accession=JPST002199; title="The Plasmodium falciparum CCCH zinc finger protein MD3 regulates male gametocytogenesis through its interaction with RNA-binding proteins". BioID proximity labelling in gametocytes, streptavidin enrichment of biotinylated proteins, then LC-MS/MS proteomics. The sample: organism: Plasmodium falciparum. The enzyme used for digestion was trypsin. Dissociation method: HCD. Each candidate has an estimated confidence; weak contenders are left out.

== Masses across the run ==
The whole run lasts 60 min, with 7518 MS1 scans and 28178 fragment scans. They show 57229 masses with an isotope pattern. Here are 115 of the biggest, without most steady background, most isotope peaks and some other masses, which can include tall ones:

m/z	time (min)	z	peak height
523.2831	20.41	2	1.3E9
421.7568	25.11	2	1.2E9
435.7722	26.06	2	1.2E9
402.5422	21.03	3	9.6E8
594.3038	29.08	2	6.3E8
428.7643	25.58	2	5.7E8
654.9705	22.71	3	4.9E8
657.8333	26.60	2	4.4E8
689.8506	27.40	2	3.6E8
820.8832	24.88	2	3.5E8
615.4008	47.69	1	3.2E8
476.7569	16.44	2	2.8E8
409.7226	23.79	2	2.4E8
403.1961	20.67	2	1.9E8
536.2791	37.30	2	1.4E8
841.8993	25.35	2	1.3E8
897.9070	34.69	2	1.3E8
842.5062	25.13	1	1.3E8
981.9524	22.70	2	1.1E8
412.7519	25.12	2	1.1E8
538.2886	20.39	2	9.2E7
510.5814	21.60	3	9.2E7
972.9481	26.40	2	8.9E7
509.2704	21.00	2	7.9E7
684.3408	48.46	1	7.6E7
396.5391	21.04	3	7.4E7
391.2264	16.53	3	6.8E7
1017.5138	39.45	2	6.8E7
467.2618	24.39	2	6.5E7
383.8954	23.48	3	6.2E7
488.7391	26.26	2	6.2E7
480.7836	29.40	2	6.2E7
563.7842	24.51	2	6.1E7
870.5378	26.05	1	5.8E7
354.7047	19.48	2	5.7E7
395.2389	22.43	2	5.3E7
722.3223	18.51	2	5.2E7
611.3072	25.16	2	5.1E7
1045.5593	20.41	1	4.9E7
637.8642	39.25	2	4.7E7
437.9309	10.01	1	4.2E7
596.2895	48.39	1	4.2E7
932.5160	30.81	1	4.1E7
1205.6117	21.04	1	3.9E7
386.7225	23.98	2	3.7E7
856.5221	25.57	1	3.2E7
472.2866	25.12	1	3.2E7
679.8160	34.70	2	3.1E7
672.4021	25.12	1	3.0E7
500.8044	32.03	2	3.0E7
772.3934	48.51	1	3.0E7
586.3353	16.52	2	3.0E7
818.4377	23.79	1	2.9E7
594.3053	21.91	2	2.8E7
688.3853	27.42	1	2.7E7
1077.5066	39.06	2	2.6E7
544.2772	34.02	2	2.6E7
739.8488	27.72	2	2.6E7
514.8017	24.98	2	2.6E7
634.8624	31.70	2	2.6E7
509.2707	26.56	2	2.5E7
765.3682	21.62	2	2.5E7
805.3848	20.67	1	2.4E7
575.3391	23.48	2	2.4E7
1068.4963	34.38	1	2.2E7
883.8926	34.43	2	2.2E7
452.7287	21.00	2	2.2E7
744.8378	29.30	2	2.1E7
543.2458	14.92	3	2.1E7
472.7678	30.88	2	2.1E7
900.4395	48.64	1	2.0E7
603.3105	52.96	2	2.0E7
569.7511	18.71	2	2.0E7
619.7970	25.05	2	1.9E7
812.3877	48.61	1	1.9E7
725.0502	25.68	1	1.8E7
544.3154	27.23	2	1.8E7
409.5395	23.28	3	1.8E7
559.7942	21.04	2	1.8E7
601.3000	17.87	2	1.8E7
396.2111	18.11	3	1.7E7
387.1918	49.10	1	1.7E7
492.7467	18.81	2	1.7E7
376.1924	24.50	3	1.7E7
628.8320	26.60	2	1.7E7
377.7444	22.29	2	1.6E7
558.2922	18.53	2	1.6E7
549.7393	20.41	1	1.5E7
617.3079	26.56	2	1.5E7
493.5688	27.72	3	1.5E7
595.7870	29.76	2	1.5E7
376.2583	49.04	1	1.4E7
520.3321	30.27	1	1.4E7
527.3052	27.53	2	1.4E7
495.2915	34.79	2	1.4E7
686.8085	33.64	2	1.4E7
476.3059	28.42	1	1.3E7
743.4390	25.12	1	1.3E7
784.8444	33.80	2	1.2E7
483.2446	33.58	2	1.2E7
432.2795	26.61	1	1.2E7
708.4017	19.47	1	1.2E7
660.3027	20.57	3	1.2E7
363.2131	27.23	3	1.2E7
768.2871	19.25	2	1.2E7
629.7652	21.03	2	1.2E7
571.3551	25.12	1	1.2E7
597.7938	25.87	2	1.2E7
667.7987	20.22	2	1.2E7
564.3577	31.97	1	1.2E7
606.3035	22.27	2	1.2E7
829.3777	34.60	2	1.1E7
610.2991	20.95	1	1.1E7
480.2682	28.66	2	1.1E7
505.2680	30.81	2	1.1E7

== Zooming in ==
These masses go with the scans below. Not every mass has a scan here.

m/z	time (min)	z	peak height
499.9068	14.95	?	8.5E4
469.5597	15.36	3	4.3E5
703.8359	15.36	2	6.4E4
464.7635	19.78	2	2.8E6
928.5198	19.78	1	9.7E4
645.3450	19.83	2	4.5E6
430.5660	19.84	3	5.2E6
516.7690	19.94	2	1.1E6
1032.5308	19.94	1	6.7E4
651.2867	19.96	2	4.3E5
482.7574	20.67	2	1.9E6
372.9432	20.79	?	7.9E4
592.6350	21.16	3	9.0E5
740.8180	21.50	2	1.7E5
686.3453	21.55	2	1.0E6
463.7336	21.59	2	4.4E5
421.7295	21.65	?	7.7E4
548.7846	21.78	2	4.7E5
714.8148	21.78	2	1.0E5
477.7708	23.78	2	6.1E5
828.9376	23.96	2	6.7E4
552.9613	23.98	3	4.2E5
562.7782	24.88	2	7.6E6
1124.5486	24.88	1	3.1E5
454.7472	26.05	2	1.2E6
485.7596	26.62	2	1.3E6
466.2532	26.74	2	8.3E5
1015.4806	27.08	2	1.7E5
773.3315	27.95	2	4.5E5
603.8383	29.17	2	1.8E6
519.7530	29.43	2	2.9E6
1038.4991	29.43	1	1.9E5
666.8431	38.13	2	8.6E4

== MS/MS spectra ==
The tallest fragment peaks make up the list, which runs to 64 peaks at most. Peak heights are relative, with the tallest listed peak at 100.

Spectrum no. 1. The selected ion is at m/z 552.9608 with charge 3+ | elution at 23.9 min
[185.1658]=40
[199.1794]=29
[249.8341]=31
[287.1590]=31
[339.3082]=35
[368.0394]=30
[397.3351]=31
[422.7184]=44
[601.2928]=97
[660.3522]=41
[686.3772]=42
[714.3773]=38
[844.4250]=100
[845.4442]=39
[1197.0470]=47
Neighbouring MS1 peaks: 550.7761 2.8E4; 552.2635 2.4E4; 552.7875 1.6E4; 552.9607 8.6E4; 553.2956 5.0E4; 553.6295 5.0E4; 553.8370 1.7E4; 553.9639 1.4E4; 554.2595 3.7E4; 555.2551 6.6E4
Possible peptides:
#1 GDKSNVLVPSTFHQK (strong)
Fragment matches: {"y7^2": 422.7184, "b6": 601.2928, "a7": 686.3772, "b7": 714.3773, "y7": 844.4250}

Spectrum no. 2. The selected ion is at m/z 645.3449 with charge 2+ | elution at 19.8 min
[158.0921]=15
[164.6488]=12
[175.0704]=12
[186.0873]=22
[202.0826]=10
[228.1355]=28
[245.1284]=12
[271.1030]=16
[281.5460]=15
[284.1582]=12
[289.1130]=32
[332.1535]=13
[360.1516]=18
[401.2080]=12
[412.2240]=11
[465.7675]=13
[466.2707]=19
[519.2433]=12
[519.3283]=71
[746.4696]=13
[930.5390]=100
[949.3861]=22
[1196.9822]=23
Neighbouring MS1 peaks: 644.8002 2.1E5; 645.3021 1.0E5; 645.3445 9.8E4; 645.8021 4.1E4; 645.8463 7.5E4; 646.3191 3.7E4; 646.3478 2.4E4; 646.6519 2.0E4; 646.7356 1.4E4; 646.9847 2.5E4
Possible peptides:
#1 SSNAPSVQPFKK (strong)
Fragment matches: {"NA-CO internal": 158.0921, "b2": 175.0704, "NA internal": 186.0873, "SN internal": 202.0826, "VQ internal": 228.1355, "PF internal": 245.1284, "b3-H2O": 271.1030, "PSV internal": 284.1582, "b3": 289.1130, "a4": 332.1535, "b4": 360.1516, "y8^2": 465.7675, "y4": 519.3283, "y8": 930.5390}

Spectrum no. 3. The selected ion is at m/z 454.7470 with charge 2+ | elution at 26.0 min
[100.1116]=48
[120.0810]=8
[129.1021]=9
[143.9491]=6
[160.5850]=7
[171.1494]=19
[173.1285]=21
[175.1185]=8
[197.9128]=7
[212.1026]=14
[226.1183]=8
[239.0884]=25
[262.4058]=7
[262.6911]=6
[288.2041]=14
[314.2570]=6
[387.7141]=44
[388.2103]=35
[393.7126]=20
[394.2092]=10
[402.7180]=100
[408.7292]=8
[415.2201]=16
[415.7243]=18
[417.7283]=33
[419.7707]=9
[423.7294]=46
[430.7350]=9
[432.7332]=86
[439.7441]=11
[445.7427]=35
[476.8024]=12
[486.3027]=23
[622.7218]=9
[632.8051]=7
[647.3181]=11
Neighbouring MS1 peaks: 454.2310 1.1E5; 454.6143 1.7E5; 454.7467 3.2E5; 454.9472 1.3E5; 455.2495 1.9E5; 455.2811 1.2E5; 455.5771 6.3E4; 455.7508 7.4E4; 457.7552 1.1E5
Possible peptides: none found

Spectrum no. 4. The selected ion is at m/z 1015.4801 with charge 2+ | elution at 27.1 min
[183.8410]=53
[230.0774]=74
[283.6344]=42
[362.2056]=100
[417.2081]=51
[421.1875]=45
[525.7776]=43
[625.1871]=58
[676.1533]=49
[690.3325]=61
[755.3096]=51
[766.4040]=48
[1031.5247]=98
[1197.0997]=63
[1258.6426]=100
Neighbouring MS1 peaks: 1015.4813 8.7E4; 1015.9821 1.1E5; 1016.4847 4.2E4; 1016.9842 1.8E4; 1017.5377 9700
Possible peptides:
#1 DNNSNNININNIDNVNTK (strong)
Fragment matches: {"b2": 230.0774, "y3": 362.2056, "y6": 690.3325, "b7-NH3": 755.3096, "y9": 1031.5247, "y11": 1258.6426}

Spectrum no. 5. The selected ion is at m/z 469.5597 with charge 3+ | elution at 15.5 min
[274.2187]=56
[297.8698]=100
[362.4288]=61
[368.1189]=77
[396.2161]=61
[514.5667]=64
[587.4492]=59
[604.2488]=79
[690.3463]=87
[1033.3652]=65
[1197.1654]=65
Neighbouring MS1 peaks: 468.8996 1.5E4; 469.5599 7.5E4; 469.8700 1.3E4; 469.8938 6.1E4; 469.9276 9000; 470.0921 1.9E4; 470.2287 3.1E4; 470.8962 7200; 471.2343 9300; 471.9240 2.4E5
Possible peptides:
#1 DDHHVISNEVNK (strong)
Fragment matches: {"b3": 368.1189, "b5": 604.2488, "y6": 690.3463}

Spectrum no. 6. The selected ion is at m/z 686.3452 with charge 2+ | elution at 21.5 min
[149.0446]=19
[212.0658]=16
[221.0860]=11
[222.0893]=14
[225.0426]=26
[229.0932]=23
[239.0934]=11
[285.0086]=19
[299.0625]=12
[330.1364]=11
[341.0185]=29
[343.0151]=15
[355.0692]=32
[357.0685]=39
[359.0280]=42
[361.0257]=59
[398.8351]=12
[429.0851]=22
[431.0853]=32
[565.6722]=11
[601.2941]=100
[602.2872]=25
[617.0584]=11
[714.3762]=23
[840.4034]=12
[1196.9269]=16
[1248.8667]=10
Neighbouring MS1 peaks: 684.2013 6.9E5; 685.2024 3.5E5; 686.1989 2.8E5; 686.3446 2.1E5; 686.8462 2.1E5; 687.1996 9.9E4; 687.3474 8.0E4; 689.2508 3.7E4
Possible peptides:
#1 NNTTNIIPENNK (strong)
Fragment matches: {"b2-NH3": 212.0658, "b2": 229.0932, "b3": 330.1364, "y5": 601.2941, "y6": 714.3762}

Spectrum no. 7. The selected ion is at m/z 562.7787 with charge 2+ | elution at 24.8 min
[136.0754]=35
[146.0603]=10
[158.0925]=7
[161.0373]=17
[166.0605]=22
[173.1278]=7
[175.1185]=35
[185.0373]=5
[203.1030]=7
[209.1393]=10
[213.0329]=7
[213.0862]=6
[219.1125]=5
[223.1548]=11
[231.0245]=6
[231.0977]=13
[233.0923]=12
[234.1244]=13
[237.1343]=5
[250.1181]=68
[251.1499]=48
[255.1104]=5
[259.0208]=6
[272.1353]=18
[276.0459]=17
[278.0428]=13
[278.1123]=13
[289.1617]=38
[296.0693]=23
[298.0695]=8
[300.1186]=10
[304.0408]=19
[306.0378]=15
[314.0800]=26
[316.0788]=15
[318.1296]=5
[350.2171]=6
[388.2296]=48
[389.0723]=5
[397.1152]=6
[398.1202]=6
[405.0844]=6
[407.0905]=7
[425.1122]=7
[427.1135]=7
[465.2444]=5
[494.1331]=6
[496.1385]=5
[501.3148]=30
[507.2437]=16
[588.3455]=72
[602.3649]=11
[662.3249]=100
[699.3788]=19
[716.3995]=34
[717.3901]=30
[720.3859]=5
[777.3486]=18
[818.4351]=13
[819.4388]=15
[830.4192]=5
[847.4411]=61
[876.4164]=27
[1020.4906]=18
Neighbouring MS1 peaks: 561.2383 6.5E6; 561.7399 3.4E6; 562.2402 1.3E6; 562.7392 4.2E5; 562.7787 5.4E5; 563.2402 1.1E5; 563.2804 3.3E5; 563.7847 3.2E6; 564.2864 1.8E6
Possible peptides:
#1 NYMNTNVIR (very strong)
Fragment matches: {"Y immonium": 136.0754, "y1-NH3": 158.0925, "y1": 175.1185, "a2": 250.1181, "b2": 278.1123, "y4": 501.3148, "y5": 602.3649, "y6-NH3": 699.3788, "y6": 716.3995, "y7-NH3": 830.4192, "y7": 847.4411}

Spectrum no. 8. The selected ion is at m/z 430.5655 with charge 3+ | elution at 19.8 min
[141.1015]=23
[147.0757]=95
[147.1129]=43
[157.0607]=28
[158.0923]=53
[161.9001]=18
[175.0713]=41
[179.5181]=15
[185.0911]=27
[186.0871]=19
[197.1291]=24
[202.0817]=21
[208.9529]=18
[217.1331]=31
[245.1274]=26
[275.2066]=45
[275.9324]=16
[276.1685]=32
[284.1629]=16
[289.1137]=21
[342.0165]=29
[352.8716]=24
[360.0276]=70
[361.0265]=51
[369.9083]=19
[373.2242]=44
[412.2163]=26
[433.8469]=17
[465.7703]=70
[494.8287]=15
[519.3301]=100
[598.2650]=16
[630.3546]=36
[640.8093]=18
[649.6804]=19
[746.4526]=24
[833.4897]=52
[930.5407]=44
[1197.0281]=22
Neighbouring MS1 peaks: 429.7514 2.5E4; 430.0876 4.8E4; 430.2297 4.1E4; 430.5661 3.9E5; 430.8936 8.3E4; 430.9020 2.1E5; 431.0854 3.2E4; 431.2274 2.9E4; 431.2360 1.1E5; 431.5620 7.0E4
Same neutral mass as scan 2, in a different charge state and at about the same time. Shared peaks include scan 2's b2, b3, y4, y8 and y8^2.
Possible peptides:
#1 SSNAPSVQPFKK (very strong)
Fragment matches: {"a2": 147.0757, "y1": 147.1129, "b2-H2O": 157.0607, "NA-CO internal": 158.0923, "b2": 175.0713, "PS internal": 185.0911, "NA internal": 186.0871, "SN internal": 202.0817, "PF-CO internal": 217.1331, "PF internal": 245.1274, "y2": 275.2066, "FK internal": 276.1685, "PSV internal": 284.1629, "b3": 289.1137, "PFK internal": 373.2242, "PSVQ internal": 412.2163, "y8^2": 465.7703, "y4": 519.3301, "y5-NH3": 630.3546, "y6": 746.4526, "y7": 833.4897, "y8": 930.5407}

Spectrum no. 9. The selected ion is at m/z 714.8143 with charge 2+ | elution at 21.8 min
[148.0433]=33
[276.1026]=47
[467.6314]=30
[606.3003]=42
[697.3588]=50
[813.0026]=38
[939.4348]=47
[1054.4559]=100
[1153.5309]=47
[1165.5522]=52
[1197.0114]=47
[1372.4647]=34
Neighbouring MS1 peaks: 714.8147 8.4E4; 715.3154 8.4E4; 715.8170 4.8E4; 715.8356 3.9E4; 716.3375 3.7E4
Possible peptides:
#1 GAM(ox)VDTMTPGYNR (strong)
Fragment matches: {"b3": 276.1026, "y5": 606.3003, "y8": 939.4348, "y9": 1054.4559, "y10": 1153.5309}

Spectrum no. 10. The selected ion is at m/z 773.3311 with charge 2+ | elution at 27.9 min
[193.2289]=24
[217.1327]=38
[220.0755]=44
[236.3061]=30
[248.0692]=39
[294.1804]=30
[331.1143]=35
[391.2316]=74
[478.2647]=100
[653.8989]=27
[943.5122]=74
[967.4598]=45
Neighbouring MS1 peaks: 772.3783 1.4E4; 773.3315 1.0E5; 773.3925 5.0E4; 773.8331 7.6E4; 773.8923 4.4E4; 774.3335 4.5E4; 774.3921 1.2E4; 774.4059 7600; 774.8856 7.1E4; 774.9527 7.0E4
Possible peptides:
#1 C(cam)STTEDC(cam)TLSPFK (strong)
Fragment matches: {"a2": 220.0755, "b2": 248.0692, "y2": 294.1804, "y3": 391.2316, "y4": 478.2647, "y8": 967.4598}

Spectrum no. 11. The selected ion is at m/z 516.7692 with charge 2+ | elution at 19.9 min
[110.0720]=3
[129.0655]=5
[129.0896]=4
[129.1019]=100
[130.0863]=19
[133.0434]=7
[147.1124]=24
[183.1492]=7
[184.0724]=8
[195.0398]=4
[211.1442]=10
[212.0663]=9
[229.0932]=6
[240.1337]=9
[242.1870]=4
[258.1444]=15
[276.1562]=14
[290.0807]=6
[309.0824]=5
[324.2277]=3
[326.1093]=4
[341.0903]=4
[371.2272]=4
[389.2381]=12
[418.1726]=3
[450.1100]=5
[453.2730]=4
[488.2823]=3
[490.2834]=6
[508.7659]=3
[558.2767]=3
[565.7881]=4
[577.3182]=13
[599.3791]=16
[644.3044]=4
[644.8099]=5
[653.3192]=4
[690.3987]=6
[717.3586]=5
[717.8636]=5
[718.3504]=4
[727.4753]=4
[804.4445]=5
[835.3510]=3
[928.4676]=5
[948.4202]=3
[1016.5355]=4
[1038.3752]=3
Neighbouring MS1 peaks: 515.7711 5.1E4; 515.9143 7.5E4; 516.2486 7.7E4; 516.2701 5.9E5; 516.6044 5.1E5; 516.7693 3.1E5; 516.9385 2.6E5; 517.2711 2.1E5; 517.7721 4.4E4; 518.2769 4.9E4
Possible peptides:
#1 NNNLSTLEK (very strong)
Fragment matches: {"y1-H2O": 129.1019, "y1-NH3": 130.0863, "y1": 147.1124, "b2-NH3": 212.0663, "b2": 229.0932, "y2-H2O": 258.1444, "y2": 276.1562, "b3-NH3": 326.1093, "y3-H2O": 371.2272, "y3": 389.2381, "y4": 490.2834, "y5": 577.3182, "b6": 644.3044, "y6": 690.3987, "y7": 804.4445}

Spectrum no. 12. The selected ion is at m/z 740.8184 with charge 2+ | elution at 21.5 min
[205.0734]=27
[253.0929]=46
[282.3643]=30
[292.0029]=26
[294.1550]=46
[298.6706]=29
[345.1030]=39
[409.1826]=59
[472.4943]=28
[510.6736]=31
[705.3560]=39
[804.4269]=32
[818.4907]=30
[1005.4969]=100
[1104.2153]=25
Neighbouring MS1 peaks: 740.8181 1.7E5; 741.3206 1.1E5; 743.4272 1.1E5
Possible peptides:
#1 DDNMSNVVNTSER (strong)
Fragment matches: {"b3": 345.1030, "y6": 705.3560, "y7": 804.4269, "y9": 1005.4969}

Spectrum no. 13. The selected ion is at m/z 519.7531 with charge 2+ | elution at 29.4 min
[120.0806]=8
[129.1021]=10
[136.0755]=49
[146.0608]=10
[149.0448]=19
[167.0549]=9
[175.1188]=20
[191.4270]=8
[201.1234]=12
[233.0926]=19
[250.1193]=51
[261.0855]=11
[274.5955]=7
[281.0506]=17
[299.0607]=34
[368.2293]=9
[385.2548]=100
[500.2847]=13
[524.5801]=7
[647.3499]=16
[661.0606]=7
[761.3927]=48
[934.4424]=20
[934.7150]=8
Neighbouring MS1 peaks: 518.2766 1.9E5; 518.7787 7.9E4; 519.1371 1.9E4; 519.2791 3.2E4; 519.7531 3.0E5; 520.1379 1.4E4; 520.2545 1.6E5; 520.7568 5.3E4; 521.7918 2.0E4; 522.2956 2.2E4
Possible peptides:
#1 NYNFDPIR (very strong)
Fragment matches: {"F immonium": 120.0806, "Y immonium": 136.0755, "y1": 175.1188, "a2": 250.1193, "b2-NH3": 261.0855, "y3-NH3": 368.2293, "y3": 385.2548, "y4": 500.2847, "y5": 647.3499, "y6": 761.3927}

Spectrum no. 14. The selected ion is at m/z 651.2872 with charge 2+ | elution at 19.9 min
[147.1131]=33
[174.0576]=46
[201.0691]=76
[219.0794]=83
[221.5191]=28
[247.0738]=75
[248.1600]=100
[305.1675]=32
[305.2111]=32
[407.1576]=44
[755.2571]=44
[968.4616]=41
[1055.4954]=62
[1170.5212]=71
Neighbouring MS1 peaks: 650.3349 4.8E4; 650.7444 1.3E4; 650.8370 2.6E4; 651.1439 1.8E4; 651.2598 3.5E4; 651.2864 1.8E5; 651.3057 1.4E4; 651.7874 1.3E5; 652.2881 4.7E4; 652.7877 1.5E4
Possible peptides:
#1 MDSSNEYNITK (very strong)
Fragment matches: {"y1": 147.1131, "a2": 219.0794, "b2": 247.0738, "y2": 248.1600, "NEY internal": 407.1576, "y8": 968.4616, "y9": 1055.4954, "y10": 1170.5212}

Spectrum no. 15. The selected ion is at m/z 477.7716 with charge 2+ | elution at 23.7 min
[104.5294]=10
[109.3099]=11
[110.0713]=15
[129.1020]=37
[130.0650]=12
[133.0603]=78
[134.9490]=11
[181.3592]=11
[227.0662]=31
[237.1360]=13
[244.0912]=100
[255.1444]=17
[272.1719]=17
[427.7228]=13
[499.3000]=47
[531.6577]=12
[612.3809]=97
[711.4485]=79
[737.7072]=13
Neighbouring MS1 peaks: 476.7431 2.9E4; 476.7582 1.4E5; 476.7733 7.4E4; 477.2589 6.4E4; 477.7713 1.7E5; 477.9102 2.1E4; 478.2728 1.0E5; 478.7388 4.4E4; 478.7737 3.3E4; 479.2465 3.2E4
Possible peptides:
#1 DQVLINPR (very strong)
Fragment matches: {"b2-NH3": 227.0662, "b2": 244.0912, "y2-NH3": 255.1444, "y2": 272.1719, "y4": 499.3000, "y5": 612.3809, "y6": 711.4485}

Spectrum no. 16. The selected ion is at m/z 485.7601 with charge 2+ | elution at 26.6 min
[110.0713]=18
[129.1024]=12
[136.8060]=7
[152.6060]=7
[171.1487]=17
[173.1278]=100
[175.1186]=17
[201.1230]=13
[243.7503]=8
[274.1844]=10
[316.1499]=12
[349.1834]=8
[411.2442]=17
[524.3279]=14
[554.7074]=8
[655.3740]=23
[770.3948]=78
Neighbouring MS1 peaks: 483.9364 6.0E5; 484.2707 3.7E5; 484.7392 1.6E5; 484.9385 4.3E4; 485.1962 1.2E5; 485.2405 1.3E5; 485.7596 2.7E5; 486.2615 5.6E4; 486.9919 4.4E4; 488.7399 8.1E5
Possible peptides:
#1 SIDMLHVR (very strong)
Fragment matches: {"H immonium": 110.0713, "a2": 173.1278, "y1": 175.1186, "b2": 201.1230, "y2": 274.1844, "b3": 316.1499, "y3": 411.2442, "y4": 524.3279, "y5": 655.3740, "y6": 770.3948}

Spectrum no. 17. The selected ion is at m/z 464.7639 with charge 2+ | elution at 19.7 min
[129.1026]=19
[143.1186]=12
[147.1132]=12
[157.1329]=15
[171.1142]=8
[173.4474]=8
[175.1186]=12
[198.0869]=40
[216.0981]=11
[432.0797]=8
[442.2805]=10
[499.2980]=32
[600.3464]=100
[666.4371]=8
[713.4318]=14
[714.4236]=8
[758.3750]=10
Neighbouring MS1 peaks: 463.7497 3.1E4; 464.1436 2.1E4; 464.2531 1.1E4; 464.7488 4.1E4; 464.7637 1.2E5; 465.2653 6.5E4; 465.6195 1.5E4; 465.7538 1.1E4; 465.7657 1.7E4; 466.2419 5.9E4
Possible peptides:
#1 GSAITGPVAR (very strong)
Fragment matches: {"VA-CO internal": 143.1186, "VA internal": 171.1142, "y1": 175.1186, "b3-H2O": 198.0869, "b3": 216.0981, "y4": 442.2805, "y5": 499.2980, "y6": 600.3464, "y7": 713.4318}

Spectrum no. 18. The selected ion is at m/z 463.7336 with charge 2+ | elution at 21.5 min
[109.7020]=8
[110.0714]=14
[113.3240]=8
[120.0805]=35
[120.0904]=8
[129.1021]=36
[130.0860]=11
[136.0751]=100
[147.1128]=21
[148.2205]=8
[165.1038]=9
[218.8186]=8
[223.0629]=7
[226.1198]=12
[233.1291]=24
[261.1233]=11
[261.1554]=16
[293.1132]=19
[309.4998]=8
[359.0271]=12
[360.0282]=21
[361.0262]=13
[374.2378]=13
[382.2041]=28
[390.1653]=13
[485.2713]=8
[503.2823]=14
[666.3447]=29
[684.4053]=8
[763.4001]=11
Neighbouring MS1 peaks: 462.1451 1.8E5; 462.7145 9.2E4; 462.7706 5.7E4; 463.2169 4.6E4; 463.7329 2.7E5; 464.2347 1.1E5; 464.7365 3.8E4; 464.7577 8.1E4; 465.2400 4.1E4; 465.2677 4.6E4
Possible peptides:
#1 YPYEINK (very strong)
Fragment matches: {"y1-H2O": 129.1021, "y1-NH3": 130.0860, "Y immonium": 136.0751, "y1": 147.1128, "a2": 233.1291, "b2": 261.1233, "y2": 261.1554, "YE internal": 293.1132, "y3": 374.2378, "y6^2": 382.2041, "PYE internal": 390.1653, "y4-H2O": 485.2713, "y4": 503.2823, "y5": 666.3447, "y6": 763.4001}

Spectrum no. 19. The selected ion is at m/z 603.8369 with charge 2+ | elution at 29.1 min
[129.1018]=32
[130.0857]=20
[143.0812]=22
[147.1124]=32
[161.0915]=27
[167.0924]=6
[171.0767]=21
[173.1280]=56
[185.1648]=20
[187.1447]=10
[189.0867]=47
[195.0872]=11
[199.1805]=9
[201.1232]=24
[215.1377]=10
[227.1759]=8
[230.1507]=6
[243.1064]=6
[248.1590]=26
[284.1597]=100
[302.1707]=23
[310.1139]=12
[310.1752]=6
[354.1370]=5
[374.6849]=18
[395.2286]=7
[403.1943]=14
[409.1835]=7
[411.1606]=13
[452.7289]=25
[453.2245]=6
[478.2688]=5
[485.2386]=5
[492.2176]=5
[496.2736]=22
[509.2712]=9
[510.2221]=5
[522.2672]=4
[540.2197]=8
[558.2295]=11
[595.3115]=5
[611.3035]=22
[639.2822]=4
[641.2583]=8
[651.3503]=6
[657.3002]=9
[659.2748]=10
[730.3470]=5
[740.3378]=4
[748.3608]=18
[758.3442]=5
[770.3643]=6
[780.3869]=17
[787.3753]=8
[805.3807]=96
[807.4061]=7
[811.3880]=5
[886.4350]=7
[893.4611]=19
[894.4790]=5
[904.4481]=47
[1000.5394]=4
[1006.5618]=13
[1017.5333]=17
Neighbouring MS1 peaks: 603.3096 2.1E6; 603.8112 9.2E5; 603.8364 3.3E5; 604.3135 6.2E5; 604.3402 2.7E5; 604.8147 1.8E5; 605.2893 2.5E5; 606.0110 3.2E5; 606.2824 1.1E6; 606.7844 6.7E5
Possible peptides:
#1 SIILENQVYK (strong)
Fragment matches: {"y1-H2O": 129.1018, "y1-NH3": 130.0857, "y1": 147.1124, "a2": 173.1280, "b2": 201.1232, "y2": 310.1752, "y5": 651.3503, "y6": 780.3869, "y8": 1006.5618}
Likely also present: STLVGHDTFTK, 2+, precursor 603.31. Ions: b2 189.0867, y2 248.1590, b3 302.1707, y3 395.2286, y4 496.2736, y5 611.3035, y6 748.3608, y7 805.3807, b8 811.3880, y8 904.4481, y9 1017.5333

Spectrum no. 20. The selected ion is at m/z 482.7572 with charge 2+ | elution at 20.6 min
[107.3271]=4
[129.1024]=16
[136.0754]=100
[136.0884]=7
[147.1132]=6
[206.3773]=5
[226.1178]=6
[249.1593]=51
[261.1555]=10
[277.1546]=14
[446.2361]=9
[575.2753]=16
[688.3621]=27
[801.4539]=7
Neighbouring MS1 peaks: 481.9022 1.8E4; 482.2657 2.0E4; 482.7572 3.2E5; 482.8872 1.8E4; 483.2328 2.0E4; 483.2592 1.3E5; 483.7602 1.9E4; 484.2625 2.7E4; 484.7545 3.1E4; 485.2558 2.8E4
Possible peptides:
#1 YLIENANK (very strong)
Fragment matches: {"y1-H2O": 129.1024, "Y immonium": 136.0754, "y1": 147.1132, "a2": 249.1593, "y2": 261.1555, "b2": 277.1546, "y4": 446.2361, "y5": 575.2753, "y6": 688.3621, "y7": 801.4539}

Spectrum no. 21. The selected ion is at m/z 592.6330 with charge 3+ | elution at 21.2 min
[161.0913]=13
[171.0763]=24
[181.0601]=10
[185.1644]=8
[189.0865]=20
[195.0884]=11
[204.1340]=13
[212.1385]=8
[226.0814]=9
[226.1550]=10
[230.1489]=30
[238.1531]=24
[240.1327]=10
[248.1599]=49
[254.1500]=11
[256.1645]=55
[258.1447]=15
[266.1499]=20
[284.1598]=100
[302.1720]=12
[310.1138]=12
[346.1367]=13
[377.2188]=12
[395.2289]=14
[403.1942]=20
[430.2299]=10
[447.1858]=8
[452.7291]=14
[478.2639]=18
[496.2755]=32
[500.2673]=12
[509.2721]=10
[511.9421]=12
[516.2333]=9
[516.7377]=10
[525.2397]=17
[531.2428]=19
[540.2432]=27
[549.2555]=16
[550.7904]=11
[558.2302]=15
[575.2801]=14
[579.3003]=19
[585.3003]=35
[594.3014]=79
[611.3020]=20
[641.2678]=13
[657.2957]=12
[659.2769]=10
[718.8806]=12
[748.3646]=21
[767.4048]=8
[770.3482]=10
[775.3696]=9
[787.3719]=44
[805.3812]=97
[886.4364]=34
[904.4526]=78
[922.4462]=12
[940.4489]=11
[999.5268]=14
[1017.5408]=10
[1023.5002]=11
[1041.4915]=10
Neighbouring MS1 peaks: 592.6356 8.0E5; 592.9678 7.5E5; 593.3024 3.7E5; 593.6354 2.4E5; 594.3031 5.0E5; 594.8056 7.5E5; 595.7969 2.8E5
Possible peptides:
#1 ANAWKSTLVGHDTFTK (strong)
Fragment matches: {"ST-CO internal": 161.0913, "ST-H2O internal": 171.0763, "ST internal": 189.0865, "GH internal": 195.0884, "y2-H2O": 230.1489, "y2": 248.1599, "STL-H2O internal": 284.1598, "STL internal": 302.1720, "GHD internal": 310.1138, "y3-H2O": 377.2188, "y3": 395.2289, "y7^2": 403.1942, "y8^2": 452.7291, "y4-H2O": 478.2639, "y4": 496.2755, "y9-H2O^2": 500.2673, "y9^2": 509.2721, "y10-H2O^2": 550.7904, "y11-H2O^2": 594.3014, "y5": 611.3020, "y6": 748.3646, "y7-H2O": 787.3719, "y7": 805.3812, "y8-H2O": 886.4364, "y8": 904.4526, "y9-H2O": 999.5268, "y9": 1017.5408}

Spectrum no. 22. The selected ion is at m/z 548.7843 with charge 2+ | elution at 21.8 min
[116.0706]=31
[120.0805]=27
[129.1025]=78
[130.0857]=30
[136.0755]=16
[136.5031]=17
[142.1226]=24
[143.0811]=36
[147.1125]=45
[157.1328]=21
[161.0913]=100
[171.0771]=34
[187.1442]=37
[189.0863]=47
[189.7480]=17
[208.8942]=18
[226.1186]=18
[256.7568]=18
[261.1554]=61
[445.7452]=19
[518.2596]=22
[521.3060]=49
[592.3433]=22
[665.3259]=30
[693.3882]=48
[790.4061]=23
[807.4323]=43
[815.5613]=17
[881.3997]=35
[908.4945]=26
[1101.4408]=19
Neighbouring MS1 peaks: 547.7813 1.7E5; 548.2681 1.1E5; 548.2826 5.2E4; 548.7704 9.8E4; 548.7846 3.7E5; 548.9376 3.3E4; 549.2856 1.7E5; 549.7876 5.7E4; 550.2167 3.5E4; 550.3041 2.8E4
Possible peptides:
#1 TSTNTAFLNK (very strong)
Fragment matches: {"F immonium": 120.0805, "y1-H2O": 129.1025, "y1-NH3": 130.0857, "y1": 147.1125, "a2": 161.0913, "b2-H2O": 171.0771, "b2": 189.0863, "y2": 261.1554, "y4": 521.3060, "y5": 592.3433, "y6": 693.3882, "y7-NH3": 790.4061, "y7": 807.4323}

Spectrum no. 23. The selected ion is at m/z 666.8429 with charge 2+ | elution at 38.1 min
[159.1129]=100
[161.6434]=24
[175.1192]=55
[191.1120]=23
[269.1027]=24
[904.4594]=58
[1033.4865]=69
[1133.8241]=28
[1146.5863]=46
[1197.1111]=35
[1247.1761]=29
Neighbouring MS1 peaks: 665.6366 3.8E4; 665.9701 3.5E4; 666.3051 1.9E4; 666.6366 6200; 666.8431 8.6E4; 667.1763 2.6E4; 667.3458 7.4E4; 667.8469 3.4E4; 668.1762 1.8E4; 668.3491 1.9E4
Possible peptides:
#1 SVIEDDWSLIR (strong)
Fragment matches: {"a2": 159.1129, "y1": 175.1192, "y7": 904.4594, "y8": 1033.4865, "y9": 1146.5863}

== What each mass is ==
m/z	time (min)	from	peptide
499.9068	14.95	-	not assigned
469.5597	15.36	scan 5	DDHHVISNEVNK
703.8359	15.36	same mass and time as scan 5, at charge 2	DDHHVISNEVNK
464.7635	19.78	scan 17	GSAITGPVAR
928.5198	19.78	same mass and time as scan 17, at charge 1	GSAITGPVAR
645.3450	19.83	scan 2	SSNAPSVQPFKK
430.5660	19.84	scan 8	SSNAPSVQPFKK
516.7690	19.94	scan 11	NNNLSTLEK
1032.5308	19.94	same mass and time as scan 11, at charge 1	NNNLSTLEK
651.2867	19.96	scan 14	MDSSNEYNITK
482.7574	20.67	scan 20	YLIENANK
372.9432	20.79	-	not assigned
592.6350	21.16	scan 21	ANAWKSTLVGHDTFTK
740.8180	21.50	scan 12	DDNMSNVVNTSER
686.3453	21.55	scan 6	NNTTNIIPENNK
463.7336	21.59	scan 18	YPYEINK
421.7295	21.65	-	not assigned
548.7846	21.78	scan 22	TSTNTAFLNK
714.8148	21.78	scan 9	GAM(ox)VDTMTPGYNR
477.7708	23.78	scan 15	DQVLINPR
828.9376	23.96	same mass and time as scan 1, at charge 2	GDKSNVLVPSTFHQK
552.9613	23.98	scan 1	GDKSNVLVPSTFHQK
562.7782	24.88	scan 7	NYMNTNVIR
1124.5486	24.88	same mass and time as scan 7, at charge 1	NYMNTNVIR
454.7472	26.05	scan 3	not assigned
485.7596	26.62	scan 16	SIDMLHVR
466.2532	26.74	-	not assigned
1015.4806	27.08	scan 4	DNNSNNININNIDNVNTK
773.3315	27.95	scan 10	C(cam)STTEDC(cam)TLSPFK
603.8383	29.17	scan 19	SIILENQVYK
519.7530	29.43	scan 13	NYNFDPIR
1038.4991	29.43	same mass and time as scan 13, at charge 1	NYNFDPIR
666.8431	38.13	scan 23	SVIEDDWSLIR